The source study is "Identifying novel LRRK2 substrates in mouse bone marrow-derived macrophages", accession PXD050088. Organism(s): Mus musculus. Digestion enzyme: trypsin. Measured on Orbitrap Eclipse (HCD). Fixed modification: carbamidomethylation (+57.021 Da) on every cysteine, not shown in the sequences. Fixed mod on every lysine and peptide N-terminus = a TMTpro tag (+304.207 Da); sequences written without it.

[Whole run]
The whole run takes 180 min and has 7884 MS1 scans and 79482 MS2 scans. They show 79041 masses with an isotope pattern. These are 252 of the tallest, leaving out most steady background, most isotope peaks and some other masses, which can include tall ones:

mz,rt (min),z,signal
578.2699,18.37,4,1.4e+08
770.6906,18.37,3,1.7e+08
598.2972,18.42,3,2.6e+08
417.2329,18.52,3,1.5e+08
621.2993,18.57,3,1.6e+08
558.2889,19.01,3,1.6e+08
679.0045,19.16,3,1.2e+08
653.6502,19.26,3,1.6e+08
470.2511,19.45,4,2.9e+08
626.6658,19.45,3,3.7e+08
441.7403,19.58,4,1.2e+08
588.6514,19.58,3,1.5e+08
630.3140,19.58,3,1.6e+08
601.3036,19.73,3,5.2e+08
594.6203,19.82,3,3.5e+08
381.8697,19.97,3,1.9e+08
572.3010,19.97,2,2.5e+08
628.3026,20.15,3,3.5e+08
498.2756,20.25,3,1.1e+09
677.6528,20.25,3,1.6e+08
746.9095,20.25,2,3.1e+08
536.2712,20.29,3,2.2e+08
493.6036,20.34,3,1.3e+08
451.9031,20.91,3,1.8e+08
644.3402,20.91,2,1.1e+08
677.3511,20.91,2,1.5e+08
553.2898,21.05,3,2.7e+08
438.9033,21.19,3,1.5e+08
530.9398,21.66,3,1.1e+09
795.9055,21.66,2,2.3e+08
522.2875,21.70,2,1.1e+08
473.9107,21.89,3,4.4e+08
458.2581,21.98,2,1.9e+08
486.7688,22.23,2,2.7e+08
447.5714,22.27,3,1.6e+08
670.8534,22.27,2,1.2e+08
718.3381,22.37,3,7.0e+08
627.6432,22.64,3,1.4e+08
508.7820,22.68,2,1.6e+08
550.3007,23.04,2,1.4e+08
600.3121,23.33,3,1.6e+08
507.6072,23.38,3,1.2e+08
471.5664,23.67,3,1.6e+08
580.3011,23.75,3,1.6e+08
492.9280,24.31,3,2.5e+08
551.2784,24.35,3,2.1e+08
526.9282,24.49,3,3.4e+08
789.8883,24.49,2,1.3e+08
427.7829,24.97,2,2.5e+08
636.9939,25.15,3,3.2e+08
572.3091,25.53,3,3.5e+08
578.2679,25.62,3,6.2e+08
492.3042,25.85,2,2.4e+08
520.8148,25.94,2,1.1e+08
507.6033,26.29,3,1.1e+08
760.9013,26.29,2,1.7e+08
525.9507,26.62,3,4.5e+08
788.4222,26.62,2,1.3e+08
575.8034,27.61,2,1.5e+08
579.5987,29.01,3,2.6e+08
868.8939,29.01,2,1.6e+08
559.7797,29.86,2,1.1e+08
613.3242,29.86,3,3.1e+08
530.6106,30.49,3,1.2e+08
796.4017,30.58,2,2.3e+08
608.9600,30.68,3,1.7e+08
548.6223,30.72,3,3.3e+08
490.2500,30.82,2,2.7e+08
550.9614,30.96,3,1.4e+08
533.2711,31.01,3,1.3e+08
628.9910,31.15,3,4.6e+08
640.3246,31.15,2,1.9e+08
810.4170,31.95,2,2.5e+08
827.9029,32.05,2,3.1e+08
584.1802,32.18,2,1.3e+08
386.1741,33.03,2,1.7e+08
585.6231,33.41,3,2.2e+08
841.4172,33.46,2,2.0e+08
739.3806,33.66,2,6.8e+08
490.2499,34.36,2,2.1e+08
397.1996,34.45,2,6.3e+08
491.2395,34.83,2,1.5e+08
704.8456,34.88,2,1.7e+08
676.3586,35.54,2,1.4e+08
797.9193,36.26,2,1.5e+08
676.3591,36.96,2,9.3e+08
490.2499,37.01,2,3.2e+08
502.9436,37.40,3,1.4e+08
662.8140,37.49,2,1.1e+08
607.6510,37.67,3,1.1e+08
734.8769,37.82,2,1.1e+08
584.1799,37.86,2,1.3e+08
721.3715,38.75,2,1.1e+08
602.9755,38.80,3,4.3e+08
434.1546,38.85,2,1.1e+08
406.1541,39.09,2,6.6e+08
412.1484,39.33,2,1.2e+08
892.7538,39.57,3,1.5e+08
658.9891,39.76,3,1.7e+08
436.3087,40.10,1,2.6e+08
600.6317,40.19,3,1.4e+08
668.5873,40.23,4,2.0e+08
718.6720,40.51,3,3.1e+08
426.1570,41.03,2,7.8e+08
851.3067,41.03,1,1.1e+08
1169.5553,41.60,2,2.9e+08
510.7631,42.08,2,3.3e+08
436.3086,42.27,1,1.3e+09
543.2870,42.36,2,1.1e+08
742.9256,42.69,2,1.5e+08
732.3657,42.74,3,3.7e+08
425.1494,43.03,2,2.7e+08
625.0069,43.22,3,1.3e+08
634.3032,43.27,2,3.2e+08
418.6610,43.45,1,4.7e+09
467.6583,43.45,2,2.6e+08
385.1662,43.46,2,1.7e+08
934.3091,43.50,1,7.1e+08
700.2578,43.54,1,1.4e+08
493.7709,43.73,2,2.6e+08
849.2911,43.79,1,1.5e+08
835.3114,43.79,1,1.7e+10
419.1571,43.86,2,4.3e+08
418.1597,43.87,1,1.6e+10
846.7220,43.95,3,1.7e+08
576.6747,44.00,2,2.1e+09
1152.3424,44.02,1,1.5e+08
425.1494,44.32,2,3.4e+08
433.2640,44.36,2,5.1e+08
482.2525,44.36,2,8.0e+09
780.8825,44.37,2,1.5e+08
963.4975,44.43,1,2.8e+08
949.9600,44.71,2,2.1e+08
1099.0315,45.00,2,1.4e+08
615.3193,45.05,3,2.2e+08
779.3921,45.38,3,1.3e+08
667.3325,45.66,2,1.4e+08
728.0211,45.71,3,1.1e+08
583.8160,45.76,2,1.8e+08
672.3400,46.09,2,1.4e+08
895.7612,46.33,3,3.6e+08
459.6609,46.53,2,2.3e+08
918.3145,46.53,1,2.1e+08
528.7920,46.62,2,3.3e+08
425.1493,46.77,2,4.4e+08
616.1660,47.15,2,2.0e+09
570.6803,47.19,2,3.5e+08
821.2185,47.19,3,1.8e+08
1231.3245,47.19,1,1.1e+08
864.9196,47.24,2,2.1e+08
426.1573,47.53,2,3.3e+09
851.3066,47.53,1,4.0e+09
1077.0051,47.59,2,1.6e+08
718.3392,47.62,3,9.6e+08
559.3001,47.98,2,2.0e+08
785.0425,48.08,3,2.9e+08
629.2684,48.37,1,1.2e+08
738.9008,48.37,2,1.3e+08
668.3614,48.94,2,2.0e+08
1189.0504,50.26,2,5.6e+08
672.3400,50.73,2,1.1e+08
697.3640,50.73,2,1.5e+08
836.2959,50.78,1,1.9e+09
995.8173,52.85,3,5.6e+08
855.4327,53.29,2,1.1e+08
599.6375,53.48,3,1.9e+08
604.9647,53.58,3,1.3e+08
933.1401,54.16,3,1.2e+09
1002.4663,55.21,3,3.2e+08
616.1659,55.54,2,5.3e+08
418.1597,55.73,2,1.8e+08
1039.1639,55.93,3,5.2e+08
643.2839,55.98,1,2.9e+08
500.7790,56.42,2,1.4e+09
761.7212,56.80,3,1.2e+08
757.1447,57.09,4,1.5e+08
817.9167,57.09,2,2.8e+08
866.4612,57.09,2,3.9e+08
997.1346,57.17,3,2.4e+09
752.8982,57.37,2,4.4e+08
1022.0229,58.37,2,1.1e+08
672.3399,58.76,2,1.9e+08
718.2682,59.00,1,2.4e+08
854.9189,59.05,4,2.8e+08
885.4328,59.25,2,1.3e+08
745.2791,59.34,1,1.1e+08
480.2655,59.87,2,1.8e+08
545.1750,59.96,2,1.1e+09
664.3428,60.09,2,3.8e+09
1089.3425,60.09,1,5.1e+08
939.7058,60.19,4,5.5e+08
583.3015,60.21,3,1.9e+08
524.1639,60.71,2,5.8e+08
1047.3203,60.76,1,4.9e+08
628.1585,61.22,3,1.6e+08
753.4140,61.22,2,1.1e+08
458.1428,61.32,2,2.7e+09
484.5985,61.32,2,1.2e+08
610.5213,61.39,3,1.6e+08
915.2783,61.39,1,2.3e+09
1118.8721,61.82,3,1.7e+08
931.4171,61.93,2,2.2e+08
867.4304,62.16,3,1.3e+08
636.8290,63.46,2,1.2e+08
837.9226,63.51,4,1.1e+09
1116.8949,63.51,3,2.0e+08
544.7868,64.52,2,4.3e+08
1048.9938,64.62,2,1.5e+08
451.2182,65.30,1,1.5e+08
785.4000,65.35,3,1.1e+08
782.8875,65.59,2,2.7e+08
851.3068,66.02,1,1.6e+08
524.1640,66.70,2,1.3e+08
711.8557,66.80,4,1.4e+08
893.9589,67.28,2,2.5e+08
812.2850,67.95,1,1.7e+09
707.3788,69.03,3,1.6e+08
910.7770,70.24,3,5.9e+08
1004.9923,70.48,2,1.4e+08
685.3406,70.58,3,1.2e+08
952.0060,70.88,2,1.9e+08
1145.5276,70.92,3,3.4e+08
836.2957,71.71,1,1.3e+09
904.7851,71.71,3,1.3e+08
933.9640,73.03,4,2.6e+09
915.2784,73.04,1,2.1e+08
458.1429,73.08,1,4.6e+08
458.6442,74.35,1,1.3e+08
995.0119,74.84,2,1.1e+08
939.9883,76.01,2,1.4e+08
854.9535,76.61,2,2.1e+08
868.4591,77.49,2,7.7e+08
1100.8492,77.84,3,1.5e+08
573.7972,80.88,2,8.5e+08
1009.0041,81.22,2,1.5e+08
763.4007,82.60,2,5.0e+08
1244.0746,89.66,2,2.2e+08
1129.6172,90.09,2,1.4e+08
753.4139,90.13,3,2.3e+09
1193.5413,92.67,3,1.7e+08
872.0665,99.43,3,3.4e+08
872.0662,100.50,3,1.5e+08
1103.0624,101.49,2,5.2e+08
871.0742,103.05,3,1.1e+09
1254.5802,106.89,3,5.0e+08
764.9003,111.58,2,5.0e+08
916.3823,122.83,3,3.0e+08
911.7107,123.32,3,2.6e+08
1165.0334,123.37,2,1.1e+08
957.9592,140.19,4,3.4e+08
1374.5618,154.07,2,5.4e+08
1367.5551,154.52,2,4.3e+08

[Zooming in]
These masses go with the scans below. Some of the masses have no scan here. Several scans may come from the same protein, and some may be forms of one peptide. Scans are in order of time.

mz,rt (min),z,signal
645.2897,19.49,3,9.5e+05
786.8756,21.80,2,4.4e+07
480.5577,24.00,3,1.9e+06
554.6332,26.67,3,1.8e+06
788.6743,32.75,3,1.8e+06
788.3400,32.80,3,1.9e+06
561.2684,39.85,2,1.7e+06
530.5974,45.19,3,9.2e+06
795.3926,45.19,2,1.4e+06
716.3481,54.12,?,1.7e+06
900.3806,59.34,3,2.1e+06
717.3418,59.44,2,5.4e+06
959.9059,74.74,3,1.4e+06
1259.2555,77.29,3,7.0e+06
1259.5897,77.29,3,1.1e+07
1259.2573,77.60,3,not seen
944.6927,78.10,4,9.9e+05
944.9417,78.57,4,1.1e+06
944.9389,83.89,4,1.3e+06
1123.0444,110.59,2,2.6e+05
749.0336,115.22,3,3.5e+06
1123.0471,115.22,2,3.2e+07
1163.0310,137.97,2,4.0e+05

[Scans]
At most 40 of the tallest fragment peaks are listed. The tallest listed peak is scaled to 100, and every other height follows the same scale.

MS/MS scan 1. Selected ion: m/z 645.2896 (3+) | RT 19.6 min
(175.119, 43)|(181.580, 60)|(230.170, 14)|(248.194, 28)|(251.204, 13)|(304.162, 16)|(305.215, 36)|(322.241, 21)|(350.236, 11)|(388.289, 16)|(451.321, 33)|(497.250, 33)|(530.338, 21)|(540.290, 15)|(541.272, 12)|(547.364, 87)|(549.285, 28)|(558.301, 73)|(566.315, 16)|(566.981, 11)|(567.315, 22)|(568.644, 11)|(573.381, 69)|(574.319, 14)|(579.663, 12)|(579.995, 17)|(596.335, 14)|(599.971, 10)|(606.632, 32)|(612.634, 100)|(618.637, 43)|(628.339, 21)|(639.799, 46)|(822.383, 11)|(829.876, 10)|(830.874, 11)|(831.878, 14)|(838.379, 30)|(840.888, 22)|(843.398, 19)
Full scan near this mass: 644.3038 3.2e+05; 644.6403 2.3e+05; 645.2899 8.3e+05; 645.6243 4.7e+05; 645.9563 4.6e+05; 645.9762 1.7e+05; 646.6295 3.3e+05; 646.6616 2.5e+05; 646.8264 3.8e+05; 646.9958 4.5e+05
Ions assigned: y1+ +R (175.119), y5+ (558.301), b7++ (497.250), y5-H2O+ (540.290), y5-NH3+ (541.272), y8-H3PO4+ (843.398), b10-H3PO4++ (639.799), parent-H3PO4+++ (612.634), whole tag (305.215)
Best candidate: SSGGREDSES[Phospho]PGTQR (uncertain, 60%); alternatively something unlisted (uncertain, 40%)
Source protein: Jupiter microtubule associated homolog 1 (Jpt1, P97825), if the peptide is right

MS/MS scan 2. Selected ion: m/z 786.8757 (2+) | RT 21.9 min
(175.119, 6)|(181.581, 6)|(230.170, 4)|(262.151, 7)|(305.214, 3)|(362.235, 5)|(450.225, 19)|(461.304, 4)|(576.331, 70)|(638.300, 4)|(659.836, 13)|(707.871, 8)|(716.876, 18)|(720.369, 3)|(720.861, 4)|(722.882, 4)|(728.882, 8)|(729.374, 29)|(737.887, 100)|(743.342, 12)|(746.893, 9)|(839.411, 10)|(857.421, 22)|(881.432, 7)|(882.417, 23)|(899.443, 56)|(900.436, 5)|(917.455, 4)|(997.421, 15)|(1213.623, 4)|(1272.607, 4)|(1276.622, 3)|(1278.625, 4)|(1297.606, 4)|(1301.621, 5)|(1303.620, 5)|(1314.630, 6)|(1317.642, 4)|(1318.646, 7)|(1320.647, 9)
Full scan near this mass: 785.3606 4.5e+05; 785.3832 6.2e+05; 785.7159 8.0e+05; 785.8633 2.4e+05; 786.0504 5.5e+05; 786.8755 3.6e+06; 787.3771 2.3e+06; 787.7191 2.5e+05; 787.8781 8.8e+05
Ions assigned: y1+ +R (175.119), y2+ +S (262.151), y8+ (997.421), b1+ +G (362.235), b2+ +V (461.304), b3+ +D (576.331), y8-H3PO4+ (899.443), y8-H3PO4++ (450.225), b9-H3PO4+ (1213.623), parent-H3PO4++ (737.887), whole tag (305.214)
Best candidate: GVDPNSRNS[Phospho]SR (uncertain, 60%); alternatively GVDPNS[Phospho]RNSSR (uncertain, 40%)
The site of the modification is ambiguous.
Source protein: Jupiter microtubule associated homolog 1 (Jpt1, P97825)

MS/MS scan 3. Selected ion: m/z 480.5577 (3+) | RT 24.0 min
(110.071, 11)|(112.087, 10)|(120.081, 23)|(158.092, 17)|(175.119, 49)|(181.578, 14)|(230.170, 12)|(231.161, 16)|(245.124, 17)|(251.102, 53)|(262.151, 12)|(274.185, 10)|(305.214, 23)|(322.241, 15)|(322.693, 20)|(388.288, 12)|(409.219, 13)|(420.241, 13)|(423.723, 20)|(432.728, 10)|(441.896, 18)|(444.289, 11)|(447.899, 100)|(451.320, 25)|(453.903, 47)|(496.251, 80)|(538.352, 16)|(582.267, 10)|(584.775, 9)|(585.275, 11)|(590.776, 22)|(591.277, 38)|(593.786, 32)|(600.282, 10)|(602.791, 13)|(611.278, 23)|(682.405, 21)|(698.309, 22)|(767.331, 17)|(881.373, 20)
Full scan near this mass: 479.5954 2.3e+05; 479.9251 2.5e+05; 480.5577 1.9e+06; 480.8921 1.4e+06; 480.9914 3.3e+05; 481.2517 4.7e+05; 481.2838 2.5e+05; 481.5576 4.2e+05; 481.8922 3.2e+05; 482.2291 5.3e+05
Ions assigned: y1+ +R (175.119), y2+ +S (262.151), y3+ +F (409.219), y4+ +S (496.251), y5+ +D (611.278), y6+ +S (698.309), b1++ +R (231.161), y1-NH3+ (158.092), y2-NH3+ (245.124), y7-H3PO4+ (767.331), y8-H3PO4+ (881.373), b3-H3PO4++ (322.693), b5-H3PO4++ (423.723), parent-H3PO4+++ (447.899), imm(R-NH3) (112.087), imm(F) (120.081), whole tag (305.214)
Best candidate: RNS[Phospho]SDSFSR (secure, 98%)
Source protein: Tetratricopeptide repeat protein 14 (Ttc14, Q9CSP9)

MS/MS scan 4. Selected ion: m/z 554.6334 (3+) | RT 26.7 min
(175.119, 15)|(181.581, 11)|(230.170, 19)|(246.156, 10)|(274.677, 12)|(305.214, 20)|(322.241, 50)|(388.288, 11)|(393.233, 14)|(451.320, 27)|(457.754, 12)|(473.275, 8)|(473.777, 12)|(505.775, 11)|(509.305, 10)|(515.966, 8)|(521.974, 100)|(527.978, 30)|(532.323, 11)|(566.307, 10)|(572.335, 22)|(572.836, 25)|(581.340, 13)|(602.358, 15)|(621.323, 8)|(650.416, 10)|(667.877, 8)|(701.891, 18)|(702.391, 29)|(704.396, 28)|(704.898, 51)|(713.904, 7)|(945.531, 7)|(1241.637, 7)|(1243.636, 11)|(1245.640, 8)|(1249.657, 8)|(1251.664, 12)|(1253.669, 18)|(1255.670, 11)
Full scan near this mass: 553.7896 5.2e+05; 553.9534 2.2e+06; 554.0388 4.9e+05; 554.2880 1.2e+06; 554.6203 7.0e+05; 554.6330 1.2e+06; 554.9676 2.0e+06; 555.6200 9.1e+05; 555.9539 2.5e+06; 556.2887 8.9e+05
Ions assigned: y1+ +K (451.320), y3+ +AQ (650.416), b2++ +SR (274.677), y6-H3PO4+ (945.531), y6-H3PO4++ (473.275), b3-NH3+ (602.358), b5-H3PO4++ (393.233), b6-H3PO4++ (457.754), parent-H3PO4+++ (521.974), whole tag (305.214)
Best candidate: SRAPS[Phospho]EAQK (secure, 99%)
Source protein: Ras association domain-containing protein 4 (Rassf4, Q8CB96)

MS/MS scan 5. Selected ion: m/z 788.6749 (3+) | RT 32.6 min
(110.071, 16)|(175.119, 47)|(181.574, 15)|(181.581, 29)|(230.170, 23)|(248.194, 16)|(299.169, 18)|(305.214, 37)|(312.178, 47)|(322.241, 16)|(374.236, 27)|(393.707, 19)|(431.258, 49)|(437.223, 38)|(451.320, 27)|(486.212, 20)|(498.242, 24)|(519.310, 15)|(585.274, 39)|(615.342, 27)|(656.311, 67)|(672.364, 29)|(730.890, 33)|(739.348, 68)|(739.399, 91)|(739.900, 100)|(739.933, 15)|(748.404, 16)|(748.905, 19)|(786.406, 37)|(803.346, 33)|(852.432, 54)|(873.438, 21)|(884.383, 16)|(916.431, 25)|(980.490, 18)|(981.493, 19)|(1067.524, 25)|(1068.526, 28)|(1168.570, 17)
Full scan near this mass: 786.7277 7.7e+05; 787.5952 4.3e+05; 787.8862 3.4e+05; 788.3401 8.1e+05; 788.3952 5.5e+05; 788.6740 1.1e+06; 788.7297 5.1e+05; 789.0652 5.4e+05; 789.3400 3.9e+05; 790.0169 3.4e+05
Ions assigned: y1+ +R (175.119), y2+ +H (312.178), y4+ +GE (498.242), y5+ +S (585.274), y6+ +A (656.311), y7+ +M[Oxidation] (803.346), y8+ +L (916.431), b6+ (884.383), y7-CH4SO+ (739.348), y8-CH4SO+ (852.432), y9-CH4SO+ (980.490), y10-CH4SO+ (1067.524), y11-CH4SO+ (1168.570), b2-H3PO4+ (431.258), b4-H3PO4+ (615.342), b5-H3PO4+ (672.364), b6-H3PO4+ (786.406), b7-H3PO4+ (873.438), imm(H) (110.071), whole tag (305.214), y9-CH4SO+ 13C (981.493), y10-CH4SO+ 13C (1068.526)
Best candidate: S[Phospho]GPSGNSCTSQLM[Oxidation]ASGEHR at M+1 (probable, 95%)
Source protein: Phosphatidylinositol 4-phosphate 5-kinase type-1 alpha (Pip5k1a, P70182)

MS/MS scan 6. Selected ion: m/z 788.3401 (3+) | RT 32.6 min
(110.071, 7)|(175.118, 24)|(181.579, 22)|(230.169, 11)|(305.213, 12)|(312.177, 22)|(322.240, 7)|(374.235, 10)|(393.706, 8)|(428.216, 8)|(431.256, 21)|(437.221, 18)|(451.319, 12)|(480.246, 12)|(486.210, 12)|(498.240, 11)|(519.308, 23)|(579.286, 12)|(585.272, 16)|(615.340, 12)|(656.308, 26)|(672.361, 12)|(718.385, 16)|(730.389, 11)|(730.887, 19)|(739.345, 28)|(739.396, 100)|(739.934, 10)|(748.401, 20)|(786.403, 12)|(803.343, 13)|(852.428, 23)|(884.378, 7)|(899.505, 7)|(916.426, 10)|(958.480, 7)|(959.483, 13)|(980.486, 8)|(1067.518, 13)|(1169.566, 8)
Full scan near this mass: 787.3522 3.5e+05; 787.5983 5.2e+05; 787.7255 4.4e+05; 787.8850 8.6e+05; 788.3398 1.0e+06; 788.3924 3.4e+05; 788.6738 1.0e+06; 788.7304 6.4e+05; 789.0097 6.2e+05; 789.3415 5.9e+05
Ions assigned: y1+ +R (175.118), y2+ +H (312.177), y4+ +GE (498.240), y5+ +S (585.272), y6+ +A (656.308), y7+ +M[Oxidation] (803.343), y8+ +L (916.426), b6+ (884.378), y7-CH4SO+ (739.345), y8-CH4SO+ (852.428), y9-CH4SO+ (980.486), y10-CH4SO+ (1067.518), b2-H3PO4+ (431.256), b4-H3PO4+ (615.340), b5-H3PO4+ (672.361), b6-H3PO4+ (786.403), imm(H) (110.071), whole tag (305.213)
Best candidate: S[Phospho]GPSGNSCTSQLM[Oxidation]ASGEHR (probable, 90%); alternatively SGPS[Phospho]GNSCTSQLM[Oxidation]ASGEHR (outside chance, 10%)
The site of the modification is ambiguous.
Source protein: Phosphatidylinositol 4-phosphate 5-kinase type-1 alpha (Pip5k1a, P70182)

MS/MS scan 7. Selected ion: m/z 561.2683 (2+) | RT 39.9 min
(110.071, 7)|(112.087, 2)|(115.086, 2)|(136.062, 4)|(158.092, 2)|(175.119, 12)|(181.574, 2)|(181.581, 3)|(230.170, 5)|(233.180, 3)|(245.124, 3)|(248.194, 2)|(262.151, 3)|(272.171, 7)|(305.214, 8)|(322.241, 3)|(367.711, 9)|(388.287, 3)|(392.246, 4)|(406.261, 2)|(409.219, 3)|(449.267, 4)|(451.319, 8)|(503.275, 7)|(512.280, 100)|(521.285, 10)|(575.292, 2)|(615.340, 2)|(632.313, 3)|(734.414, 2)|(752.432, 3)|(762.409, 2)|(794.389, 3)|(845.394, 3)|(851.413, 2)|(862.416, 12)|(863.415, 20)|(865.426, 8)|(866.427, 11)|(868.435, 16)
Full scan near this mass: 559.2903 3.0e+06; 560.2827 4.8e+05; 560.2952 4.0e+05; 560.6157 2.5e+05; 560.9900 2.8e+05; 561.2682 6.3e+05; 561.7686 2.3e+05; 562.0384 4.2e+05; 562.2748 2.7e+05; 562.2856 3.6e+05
Ions assigned: y1+ +R (175.119), y2+ +S (262.151), y3+ +F (409.219), b1+ +S (392.246), b2+ +G (449.267), y1-NH3+ (158.092), y2-NH3+ (245.124), y5-H3PO4+ (575.292), y6-H3PO4+ (632.313), b4-H3PO4+ (615.340), b5-H3PO4+ (762.409), parent-H3PO4++ (512.280), imm(R-NH3) (112.087), whole tag (305.214)
Best candidate: SGPS[Phospho]FSR (secure, 99%)
Source protein: Phosphatidylinositol 4-phosphate 5-kinase type-1 alpha (Pip5k1a, P70182)

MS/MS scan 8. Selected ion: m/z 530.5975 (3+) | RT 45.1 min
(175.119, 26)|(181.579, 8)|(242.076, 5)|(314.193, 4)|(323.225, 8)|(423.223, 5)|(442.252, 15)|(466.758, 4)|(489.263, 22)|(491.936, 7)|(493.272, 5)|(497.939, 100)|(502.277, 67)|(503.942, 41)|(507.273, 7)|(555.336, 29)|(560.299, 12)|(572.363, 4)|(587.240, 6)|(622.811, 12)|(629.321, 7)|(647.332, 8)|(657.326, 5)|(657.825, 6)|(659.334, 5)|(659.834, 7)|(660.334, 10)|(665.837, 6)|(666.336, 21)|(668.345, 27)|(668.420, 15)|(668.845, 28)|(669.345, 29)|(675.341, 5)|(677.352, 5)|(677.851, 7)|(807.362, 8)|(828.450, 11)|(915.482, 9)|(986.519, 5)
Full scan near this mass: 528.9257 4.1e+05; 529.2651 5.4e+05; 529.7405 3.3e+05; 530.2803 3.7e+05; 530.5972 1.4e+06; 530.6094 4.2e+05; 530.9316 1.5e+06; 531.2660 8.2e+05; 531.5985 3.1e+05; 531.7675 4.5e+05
Ions assigned: y1+ +R (175.119), y4+ +IQR (572.363), y7++ +SCI (466.758), y8++ +A (502.277), b2+ +S[Phospho]D (587.240), y2-NH3+ (314.193), y3-NH3+ (442.252), y4-NH3+ (555.336), y5-NH3+ (668.420), y6-NH3+ (828.450), y7-NH3+ (915.482), y8-NH3+ (986.519), y8-H2O++ (493.272), b2-H3PO4+ (489.263), b3-H3PO4+ (560.299), b4-H3PO4+ (647.332), b5-H3PO4+ (807.362), parent-H3PO4+++ (497.939)
Best candidate: S[Phospho]DASCIIQRR (secure, 99%)
Source protein: Ras association domain-containing protein 4 (Rassf4, Q8CB96)

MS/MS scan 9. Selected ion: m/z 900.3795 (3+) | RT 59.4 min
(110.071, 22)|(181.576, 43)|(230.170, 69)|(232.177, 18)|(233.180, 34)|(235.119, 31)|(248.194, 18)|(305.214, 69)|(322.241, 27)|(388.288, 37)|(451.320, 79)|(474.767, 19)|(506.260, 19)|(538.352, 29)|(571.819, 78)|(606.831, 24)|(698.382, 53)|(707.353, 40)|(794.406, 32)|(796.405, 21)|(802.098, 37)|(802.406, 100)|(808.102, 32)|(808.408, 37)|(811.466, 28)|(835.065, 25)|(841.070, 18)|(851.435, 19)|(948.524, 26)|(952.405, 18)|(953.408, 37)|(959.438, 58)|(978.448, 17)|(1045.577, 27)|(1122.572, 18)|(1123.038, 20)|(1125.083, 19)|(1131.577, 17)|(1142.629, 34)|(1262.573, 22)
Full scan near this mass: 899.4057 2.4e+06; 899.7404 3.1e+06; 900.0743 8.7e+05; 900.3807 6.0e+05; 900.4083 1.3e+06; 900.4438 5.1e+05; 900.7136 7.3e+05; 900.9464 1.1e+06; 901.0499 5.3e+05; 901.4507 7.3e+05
Ions assigned: no ion series assigned
Best candidate: no peptide assigned

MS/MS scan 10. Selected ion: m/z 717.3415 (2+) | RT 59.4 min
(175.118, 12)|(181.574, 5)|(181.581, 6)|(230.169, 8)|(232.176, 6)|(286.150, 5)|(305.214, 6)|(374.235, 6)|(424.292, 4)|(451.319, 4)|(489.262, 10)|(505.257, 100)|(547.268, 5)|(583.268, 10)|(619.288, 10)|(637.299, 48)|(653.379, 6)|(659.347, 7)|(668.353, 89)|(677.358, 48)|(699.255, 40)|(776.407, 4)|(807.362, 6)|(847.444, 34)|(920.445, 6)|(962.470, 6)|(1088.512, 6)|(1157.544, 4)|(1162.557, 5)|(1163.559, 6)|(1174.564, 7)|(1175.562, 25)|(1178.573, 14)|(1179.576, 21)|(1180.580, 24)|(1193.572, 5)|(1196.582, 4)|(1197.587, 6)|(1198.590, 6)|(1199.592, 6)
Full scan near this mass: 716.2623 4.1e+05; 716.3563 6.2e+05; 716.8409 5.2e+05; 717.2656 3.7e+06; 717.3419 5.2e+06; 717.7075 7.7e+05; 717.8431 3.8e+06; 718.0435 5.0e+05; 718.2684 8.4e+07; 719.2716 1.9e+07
Ions assigned: y1+ +R (175.118), y6+ (776.407), y7+ +A (847.444), y8+ +D (962.470), y2-NH3+ (286.150), b2-H3PO4+ (489.262), b5-H3PO4+ (807.362), b6-H3PO4+ (920.445), parent-H3PO4++ (668.353), whole tag (305.214)
Best candidate: S[Phospho]DASCIIQR (secure, 99%)
Source protein: Ras association domain-containing protein 4 (Rassf4, Q8CB96)

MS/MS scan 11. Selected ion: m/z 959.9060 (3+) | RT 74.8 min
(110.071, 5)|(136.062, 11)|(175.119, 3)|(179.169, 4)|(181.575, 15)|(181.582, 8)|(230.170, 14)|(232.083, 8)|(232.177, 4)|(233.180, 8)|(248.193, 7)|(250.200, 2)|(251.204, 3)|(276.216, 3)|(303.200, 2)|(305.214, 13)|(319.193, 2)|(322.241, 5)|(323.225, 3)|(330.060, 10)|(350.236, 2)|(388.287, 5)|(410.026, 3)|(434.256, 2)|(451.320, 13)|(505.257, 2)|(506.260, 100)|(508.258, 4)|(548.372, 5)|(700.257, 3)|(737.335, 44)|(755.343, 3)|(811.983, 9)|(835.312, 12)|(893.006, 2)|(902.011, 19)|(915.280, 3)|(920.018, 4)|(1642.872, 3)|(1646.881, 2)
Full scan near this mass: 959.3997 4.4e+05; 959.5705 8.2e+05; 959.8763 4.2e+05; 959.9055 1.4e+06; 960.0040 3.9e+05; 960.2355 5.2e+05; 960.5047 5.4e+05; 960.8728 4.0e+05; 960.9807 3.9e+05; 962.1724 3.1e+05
Ions assigned: no ion series assigned
Best candidate: unassigned

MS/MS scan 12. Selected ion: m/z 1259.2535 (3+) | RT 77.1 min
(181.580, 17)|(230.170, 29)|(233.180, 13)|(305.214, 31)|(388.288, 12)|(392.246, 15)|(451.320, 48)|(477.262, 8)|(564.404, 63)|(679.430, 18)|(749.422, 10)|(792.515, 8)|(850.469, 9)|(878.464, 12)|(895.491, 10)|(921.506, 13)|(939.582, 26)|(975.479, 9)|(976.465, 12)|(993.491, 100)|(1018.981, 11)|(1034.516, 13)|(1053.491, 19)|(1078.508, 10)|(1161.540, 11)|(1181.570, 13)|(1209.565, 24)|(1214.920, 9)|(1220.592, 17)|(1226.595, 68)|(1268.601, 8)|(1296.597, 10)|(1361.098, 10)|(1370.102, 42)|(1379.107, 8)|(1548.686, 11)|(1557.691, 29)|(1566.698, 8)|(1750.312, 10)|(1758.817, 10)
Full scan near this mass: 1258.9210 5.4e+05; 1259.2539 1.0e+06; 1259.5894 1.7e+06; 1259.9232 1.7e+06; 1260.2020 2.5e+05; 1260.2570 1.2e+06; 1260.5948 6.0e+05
Ions assigned: y1+ +K (451.320), y2+ +L (564.404), y3+ +D (679.430), y4+ +L (792.515), y5+ +F (939.582), b1+ +S (392.246), b5+ (749.422), b6+ +E (878.464), b7+ +D (993.491), b9+ +SE (1209.565), b10+ +S (1296.597), b17++ (1018.981), b7-H2O+ (975.479), b7-NH3+ (976.465), b18-H3PO4++ (1053.491), b25-H3PO4++ (1370.102), b28-H3PO4++ (1557.691), a6+ (850.469), a9+ (1181.570), a10+ (1268.601), parent-H3PO4+++ (1226.595), whole tag (305.214)
Best candidate: SSGGREDSESPGTQRSNS[Phospho]SEASSGDFLDLK (favoured, 70%); alternatively SSGGREDSESPGTQRSNSS[Phospho]EASSGDFLDLK (outside chance, 5%); alternatively SSGGREDSESPGTQRS[Phospho]NSSEASSGDFLDLK (outside chance, 5%); alternatively something unlisted (outside chance, 20%)
The site of the modification is ambiguous.
Source protein: Jupiter microtubule associated homolog 1 (Jpt1, P97825), if the peptide is right

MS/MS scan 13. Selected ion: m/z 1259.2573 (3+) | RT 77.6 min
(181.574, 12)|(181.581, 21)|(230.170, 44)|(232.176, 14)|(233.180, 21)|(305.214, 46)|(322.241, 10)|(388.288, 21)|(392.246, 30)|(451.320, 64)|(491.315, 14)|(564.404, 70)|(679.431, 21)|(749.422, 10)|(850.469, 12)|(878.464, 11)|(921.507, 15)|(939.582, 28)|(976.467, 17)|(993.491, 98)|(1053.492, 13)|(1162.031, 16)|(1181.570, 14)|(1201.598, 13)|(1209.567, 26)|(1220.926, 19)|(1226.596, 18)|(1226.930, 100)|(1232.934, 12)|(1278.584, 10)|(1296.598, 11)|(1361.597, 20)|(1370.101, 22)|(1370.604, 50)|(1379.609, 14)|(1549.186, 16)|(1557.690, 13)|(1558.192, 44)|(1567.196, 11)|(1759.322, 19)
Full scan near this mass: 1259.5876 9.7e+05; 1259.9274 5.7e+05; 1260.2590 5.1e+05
Ions assigned: y1+ +K (451.320), y2+ +L (564.404), y3+ +D (679.431), y5+ +FL (939.582), b1+ +S (392.246), b5+ (749.422), b6+ +E (878.464), b7+ +D (993.491), b9+ +SE (1209.567), b10+ +S (1296.598), b7-NH3+ (976.467), b10-H2O+ (1278.584), b18-H3PO4++ (1053.492), b25-H3PO4++ (1370.101), b28-H3PO4++ (1557.690), a6+ (850.469), a9+ (1181.570), parent-H3PO4+++ (1226.596), whole tag (305.214), b25-H3PO4++ 13C (1370.604), b28-H3PO4++ 13C (1558.192)
Best candidate: SSGGREDSESPGTQRSNS[Phospho]SEASSGDFLDLK (outside chance, 35%); alternatively SSGGREDSESPGTQRS[Phospho]NSSEASSGDFLDLK (outside chance, 25%); alternatively SSGGREDSESPGT[Phospho]QRSNSSEASSGDFLDLK (outside chance, 10%); alternatively something unlisted (outside chance, 30%)
The site of the modification is ambiguous.
Source protein: Jupiter microtubule associated homolog 1 (Jpt1, P97825), if the peptide is right

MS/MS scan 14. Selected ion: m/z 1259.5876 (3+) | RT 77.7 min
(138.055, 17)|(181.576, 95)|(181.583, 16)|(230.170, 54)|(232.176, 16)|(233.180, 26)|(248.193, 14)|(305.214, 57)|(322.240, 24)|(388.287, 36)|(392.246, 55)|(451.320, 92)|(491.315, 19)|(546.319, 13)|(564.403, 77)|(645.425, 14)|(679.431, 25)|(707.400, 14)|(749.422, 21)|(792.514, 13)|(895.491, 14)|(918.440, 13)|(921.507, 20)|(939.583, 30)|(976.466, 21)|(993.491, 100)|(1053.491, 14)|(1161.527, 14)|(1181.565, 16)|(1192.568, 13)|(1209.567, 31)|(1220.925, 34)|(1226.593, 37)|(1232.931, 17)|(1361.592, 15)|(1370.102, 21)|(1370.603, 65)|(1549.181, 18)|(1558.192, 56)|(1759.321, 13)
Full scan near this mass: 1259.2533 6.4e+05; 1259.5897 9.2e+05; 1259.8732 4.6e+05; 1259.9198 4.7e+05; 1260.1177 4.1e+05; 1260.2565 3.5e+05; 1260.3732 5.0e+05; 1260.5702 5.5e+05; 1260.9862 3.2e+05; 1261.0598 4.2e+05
Ions assigned: y1+ +K (451.320), y2+ +L (564.403), y3+ +D (679.431), y4+ +L (792.514), y5+ +F (939.583), b1+ +S (392.246), b5+ (749.422), b7+ +ED (993.491), b9+ +SE (1209.567), b15++ (918.440), b27++ (1549.181), b7-NH3+ (976.466), b18-H3PO4++ (1053.491), b20-H3PO4++ (1161.527), b25-H3PO4++ (1370.102), a9+ (1181.565), parent-H3PO4+++ (1226.593), whole tag (305.214), b25-H3PO4++ 13C (1370.603)
Best candidate: SSGGREDSESPGTQRSNS[Phospho]SEASSGDFLDLK at M+1 (uncertain, 45%); alternatively SSGGREDSESPGTQRS[Phospho]NSSEASSGDFLDLK at M+1 (outside chance, 25%); alternatively SSGGREDSES[Phospho]PGTQRSNSSEASSGDFLDLK at M+1 (outside chance, 10%); alternatively something unlisted (outside chance, 20%)
The site of the modification is ambiguous.
Source protein: Jupiter microtubule associated homolog 1 (Jpt1, P97825), if the peptide is right

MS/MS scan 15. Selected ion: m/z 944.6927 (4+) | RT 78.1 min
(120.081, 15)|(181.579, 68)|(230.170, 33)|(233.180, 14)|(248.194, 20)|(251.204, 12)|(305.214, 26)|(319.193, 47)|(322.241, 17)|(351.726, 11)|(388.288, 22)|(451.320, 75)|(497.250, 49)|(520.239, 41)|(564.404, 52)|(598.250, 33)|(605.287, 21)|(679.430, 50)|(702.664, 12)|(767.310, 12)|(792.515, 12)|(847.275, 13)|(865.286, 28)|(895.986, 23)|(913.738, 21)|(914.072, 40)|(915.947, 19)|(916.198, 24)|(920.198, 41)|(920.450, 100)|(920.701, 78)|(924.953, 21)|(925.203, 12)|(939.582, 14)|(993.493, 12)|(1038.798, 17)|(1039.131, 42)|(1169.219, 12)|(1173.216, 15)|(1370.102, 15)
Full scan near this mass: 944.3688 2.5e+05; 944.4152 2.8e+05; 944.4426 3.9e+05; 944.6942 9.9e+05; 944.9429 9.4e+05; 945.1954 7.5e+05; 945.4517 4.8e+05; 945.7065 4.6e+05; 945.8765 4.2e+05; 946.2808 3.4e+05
Ions assigned: y1+ +K (451.320), y2+ +L (564.404), y3+ +D (679.430), y4+ +L (792.515), y5+ +F (939.582), b7+ (993.493), b7++ (497.250), b9++ +SE (605.287), b25-H3PO4++ (1370.102), parent-H3PO4++++ (920.198), imm(F) (120.081), whole tag (305.214), parent-H3PO4++++ 13C (920.450), parent-H3PO4++++ 13C2 (920.701)
Best candidate: SSGGREDSES[Phospho]PGTQRSNSSEASSGDFLDLK (outside chance, 25%); alternatively SSGGREDSESPGTQRSNSS[Phospho]EASSGDFLDLK (outside chance, 5%); alternatively SSGGREDSESPGTQRSNS[Phospho]SEASSGDFLDLK (outside chance, 5%); alternatively SSGGREDSESPGTQRSNSSEAS[Phospho]SGDFLDLK (outside chance, 5%); alternatively something unlisted (uncertain, 60%)
The site of the modification is ambiguous.
Source protein: Jupiter microtubule associated homolog 1 (Jpt1, P97825), if the peptide is right

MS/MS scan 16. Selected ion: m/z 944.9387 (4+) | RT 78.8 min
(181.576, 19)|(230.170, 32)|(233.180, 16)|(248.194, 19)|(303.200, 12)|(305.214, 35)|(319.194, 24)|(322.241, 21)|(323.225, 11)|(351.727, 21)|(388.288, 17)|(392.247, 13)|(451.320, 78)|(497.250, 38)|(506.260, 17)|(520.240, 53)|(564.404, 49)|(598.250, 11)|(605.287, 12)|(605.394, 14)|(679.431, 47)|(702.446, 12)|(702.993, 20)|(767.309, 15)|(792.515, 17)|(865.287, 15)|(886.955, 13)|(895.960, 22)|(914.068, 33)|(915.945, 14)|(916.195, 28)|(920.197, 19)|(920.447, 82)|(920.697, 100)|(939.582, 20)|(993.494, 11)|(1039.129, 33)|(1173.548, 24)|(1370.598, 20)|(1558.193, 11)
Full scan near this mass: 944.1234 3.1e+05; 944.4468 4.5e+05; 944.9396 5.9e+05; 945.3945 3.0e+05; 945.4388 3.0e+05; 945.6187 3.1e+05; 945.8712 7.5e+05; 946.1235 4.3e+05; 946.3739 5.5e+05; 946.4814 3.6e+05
Ions assigned: y1+ +K (451.320), y2+ +L (564.404), y3+ +D (679.431), y4+ +L (792.515), y5+ +F (939.582), b1+ +S (392.247), b7+ (993.494), b7++ (497.250), b9++ +SE (605.287), b25-H3PO4++ (1370.598), b28-H3PO4++ (1558.193), parent-H3PO4++++ (920.447), whole tag (305.214), parent-H3PO4++++ 13C (920.697)
Best candidate: SSGGREDSESPGT[Phospho]QRSN[Deamidated]SSEASSGDFLDLK (uncertain, 55%); alternatively SSGGREDSESPGT[Phospho]Q[Deamidated]RSNSSEASSGDFLDLK (outside chance, 15%); alternatively SSGGREDSES[Phospho]PGTQRSNSSEASSGDFLDLK at M+1 (outside chance, 5%); alternatively something unlisted (outside chance, 25%)
Source protein: Jupiter microtubule associated homolog 1 (Jpt1, P97825), if the peptide is right

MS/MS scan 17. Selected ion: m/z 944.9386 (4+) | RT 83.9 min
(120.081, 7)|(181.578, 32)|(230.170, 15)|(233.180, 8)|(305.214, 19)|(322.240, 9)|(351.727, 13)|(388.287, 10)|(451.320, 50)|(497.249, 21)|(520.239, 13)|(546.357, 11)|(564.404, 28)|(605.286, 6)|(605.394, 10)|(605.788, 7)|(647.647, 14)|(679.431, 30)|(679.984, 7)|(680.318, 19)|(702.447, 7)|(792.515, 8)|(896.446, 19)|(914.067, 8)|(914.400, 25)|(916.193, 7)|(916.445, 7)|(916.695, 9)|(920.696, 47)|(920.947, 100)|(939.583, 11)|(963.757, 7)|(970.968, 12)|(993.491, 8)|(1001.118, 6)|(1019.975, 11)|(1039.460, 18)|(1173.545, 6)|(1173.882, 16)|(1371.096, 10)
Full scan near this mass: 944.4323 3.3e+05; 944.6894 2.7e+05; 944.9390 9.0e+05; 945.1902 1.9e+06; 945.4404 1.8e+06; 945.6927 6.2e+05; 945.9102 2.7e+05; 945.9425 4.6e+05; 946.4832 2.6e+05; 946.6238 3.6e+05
Ions assigned: y1+ +K (451.320), y2+ +L (564.404), y3+ +D (679.431), y4+ +L (792.515), y5+ +F (939.583), b7+ (993.491), b7++ (497.249), b9++ +SE (605.286), b17+++ (679.984), imm(F) (120.081), whole tag (305.214), b9++ 13C (605.788)
Best candidate: SSGGREDSESPGTQRSN[Deamidated]SSEAS[Phospho]SGDFLDLK (uncertain, 50%); alternatively SSGGREDSESPGTQ[Deamidated]RSNSSEAS[Phospho]SGDFLDLK (outside chance, 15%); alternatively SSGGREDSES[Phospho]PGTQRSNSSEASSGDFLDLK at M+1 (outside chance, 10%); alternatively something unlisted (outside chance, 25%)
Source protein: Jupiter microtubule associated homolog 1 (Jpt1, P97825), if the peptide is right

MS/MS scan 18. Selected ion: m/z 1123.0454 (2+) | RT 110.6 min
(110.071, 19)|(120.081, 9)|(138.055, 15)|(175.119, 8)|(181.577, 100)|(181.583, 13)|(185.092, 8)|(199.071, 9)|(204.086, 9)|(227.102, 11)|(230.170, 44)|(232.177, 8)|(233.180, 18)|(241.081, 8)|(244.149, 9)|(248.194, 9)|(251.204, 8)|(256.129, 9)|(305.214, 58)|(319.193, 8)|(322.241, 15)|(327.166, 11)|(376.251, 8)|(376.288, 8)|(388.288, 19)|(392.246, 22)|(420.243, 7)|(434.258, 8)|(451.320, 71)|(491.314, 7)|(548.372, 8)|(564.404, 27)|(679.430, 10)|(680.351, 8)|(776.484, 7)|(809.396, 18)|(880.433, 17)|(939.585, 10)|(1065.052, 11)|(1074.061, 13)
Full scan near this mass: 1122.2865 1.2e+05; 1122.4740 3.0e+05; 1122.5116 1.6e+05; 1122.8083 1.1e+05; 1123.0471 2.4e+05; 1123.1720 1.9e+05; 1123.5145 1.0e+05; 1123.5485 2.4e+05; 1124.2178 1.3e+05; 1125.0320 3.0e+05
Ions assigned: y1+ +K (451.320), y2+ +L (564.404), y3+ +D (679.430), y5+ +FL (939.585), b1+ +S (392.246), b4+ +NSS (680.351), b5+ +E (809.396), b6+ +A (880.433), parent-H3PO4++ (1074.061), imm(F) (120.081), whole tag (305.214)
Best candidate: SNSSEASS[Phospho]GDFLDLK (uncertain, 55%); alternatively SNSSEAS[Phospho]SGDFLDLK (uncertain, 45%)
The site of the modification is ambiguous.
Source protein: Jupiter microtubule associated homolog 1 (Jpt1, P97825)

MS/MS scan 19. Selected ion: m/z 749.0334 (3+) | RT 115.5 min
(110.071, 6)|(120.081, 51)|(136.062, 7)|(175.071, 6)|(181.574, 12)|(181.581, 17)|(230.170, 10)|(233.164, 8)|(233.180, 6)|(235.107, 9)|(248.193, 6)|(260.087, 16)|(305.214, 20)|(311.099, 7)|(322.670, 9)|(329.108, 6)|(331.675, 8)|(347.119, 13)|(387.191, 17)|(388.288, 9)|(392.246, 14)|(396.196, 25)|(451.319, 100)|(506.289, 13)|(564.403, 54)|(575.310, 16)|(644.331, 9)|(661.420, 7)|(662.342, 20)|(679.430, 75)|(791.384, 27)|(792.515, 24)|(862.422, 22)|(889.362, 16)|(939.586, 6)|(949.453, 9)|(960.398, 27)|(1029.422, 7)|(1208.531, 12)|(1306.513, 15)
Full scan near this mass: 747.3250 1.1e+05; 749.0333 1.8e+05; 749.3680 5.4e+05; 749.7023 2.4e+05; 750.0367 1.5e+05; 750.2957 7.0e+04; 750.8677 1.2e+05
Ions assigned: y1+ +K (451.319), y2+ +L (564.403), y3+ +D (679.430), y4+ +L (792.515), y5+ +F (939.586), b1+ +S (392.246), b2+ +N (506.289), b5+ +S[Phospho]SE (889.362), b6+ +A (960.398), b10+ (1306.513), y3-H2O+ (661.420), b3-H3PO4+ (575.310), b4-H3PO4+ (662.342), b5-H3PO4+ (791.384), b6-H3PO4+ (862.422), b7-H3PO4+ (949.453), b7-H2O+ (1029.422), b10-H3PO4+ (1208.531), int SS (175.071), int SGD (260.087), int SSGD (347.119), imm(F) (120.081), whole tag (305.214)
Best candidate: SNS[Phospho]SEASSGDFLDLK (probable, 85%); alternatively SNSS[Phospho]EASSGDFLDLK (outside chance, 15%)
The site of the modification is ambiguous.
Source protein: Jupiter microtubule associated homolog 1 (Jpt1, P97825)

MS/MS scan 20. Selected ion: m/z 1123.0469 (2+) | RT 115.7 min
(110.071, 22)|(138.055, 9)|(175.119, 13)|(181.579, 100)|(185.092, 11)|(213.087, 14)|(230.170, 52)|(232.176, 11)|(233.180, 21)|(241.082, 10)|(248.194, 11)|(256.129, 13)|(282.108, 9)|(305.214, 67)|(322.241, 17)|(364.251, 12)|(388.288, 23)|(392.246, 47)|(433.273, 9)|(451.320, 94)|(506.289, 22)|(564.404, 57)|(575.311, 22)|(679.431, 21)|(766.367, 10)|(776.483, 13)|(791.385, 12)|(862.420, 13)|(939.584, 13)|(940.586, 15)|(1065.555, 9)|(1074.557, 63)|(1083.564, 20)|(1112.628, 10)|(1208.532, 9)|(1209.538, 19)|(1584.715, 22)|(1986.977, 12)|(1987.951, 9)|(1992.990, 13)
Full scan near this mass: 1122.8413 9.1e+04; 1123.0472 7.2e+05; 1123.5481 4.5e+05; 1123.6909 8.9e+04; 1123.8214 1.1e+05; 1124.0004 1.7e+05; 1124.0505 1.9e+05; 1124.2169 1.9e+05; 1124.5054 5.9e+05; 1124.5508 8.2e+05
The same neutral mass as scan 19, at another charge and at about the same time. Recurring here: scan 19's b1+, b2+, y1+, y2+, y3+ and y5+.
Ions assigned: y1+ +K (451.320), y2+ +L (564.404), y3+ +D (679.431), y5+ +FL (939.584), b1+ +S (392.246), b2+ +N (506.289), b3-H3PO4+ (575.311), b5-H3PO4+ (791.385), b6-H3PO4+ (862.420), b10-H3PO4+ (1208.532), a1+ (364.251), whole tag (305.214), y5+ 13C (940.586)
Best candidate: SNS[Phospho]SEASSGDFLDLK (favoured, 80%); alternatively SNSS[Phospho]EASSGDFLDLK (outside chance, 15%)
The site of the modification is ambiguous.
Source protein: Jupiter microtubule associated homolog 1 (Jpt1, P97825)

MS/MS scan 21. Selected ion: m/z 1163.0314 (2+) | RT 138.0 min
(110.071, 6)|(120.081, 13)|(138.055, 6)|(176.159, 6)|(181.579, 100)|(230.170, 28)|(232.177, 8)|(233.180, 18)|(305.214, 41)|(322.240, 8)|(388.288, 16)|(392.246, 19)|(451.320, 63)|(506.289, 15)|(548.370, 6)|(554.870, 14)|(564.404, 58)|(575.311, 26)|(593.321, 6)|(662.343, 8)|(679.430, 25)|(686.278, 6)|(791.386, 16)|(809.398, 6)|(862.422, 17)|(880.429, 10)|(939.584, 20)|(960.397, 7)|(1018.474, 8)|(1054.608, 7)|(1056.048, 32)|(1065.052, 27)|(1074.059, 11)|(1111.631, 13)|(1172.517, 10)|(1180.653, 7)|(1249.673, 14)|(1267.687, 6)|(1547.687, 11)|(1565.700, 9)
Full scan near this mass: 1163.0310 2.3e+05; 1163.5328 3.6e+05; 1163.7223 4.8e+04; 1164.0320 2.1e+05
Compared with scan 19, the neutral mass is about 79.97 Da heavier. Shared peaks include that scan's b1+, b2+, b6+, y1+, y2+, y3+ and y5+.
Ions assigned: y1+ +K (451.320), y2+ +L (564.404), y3+ +D (679.430), y5+ +FL (939.584), y6+ +D (1054.608), y7+ +G (1111.631), b1+ +S (392.246), b2+ +N (506.289), b3+ +S (593.321), b6+ +S[Phospho]EA (960.397), y8-H3PO4+ (1180.653), y9-H3PO4+ (1267.687), b3-H2O+ (575.311), b4-H3PO4+ (662.343), b5-H3PO4+ (791.386), b6-H3PO4+ (862.422), imm(F) (120.081), whole tag (305.214)
Best candidate: SNSS[Phospho]EASS[Phospho]GDFLDLK (favoured, 80%); alternatively SNSS[Phospho]EAS[Phospho]SGDFLDLK (outside chance, 5%)
The site of the modification is ambiguous.
Source protein: Jupiter microtubule associated homolog 1 (Jpt1, P97825)

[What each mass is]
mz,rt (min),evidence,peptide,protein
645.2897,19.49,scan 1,SSGGREDSES[Phospho]PGTQR (uncertain),"Jpt1, if the peptide is right"
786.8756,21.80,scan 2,GVDPNSRNS[Phospho]SR (site uncertain),Jpt1
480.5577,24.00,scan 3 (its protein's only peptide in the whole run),RNS[Phospho]SDSFSR,Ttc14 (rests on one peptide)
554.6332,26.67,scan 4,SRAPS[Phospho]EAQK,Rassf4
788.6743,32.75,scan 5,S[Phospho]GPSGNSCTSQLM[Oxidation]ASGEHR at M+1,Pip5k1a
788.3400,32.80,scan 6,S[Phospho]GPSGNSCTSQLM[Oxidation]ASGEHR (site uncertain),Pip5k1a
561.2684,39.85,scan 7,SGPS[Phospho]FSR,Pip5k1a
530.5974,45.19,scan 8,S[Phospho]DASCIIQRR,Rassf4
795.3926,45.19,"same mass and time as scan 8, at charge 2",S[Phospho]DASCIIQRR,Rassf4
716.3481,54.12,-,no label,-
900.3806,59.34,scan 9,no label,-
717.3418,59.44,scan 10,S[Phospho]DASCIIQR,Rassf4
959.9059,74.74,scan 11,no label,-
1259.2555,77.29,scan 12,SSGGREDSESPGTQRSNS[Phospho]SEASSGDFLDLK (uncertain),"Jpt1, if the peptide is right"
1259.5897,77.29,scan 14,SSGGREDSESPGTQRSNS[Phospho]SEASSGDFLDLK at M+1 (only a guess),"Jpt1, if the peptide is right"
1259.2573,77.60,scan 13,SSGGREDSESPGTQRSNS[Phospho]SEASSGDFLDLK (only a guess),"Jpt1, if the peptide is right"
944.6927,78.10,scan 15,SSGGREDSES[Phospho]PGTQRSNSSEASSGDFLDLK (only a guess),"Jpt1, if the peptide is right"
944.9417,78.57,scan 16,SSGGREDSESPGT[Phospho]QRSN[Deamidated]SSEASSGDFLDLK (uncertain),"Jpt1, if the peptide is right"
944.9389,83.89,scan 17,SSGGREDSESPGTQRSN[Deamidated]SSEAS[Phospho]SGDFLDLK (only a guess),"Jpt1, if the peptide is right"
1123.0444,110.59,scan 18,SNSSEASS[Phospho]GDFLDLK (site uncertain),Jpt1
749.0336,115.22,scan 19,SNS[Phospho]SEASSGDFLDLK (site uncertain),Jpt1
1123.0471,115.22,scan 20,SNS[Phospho]SEASSGDFLDLK (site uncertain),Jpt1
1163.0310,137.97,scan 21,SNSS[Phospho]EASS[Phospho]GDFLDLK (site uncertain),Jpt1

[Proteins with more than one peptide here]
- Scans 2, 18, 19, 20 and 21: 2 peptides of Jupiter microtubule associated homolog 1 (Jpt1, P97825). These scans cover residues 9-19 and 85-99 of its 154 residues. Scans 1, 12, 13, 14, 15, 16 and 17 may belong here too.
- Scans 4, 8 and 10: 3 peptides of Ras association domain-containing protein 4 (Rassf4, Q8CB96). These scans cover residues 142-151 and 154-162 of its 322 residues.
- Scans 5, 6 and 7: 2 peptides of Phosphatidylinositol 4-phosphate 5-kinase type-1 alpha (Pip5k1a, P70182). These scans cover residues 450-456 and 458-476 of its 546 residues.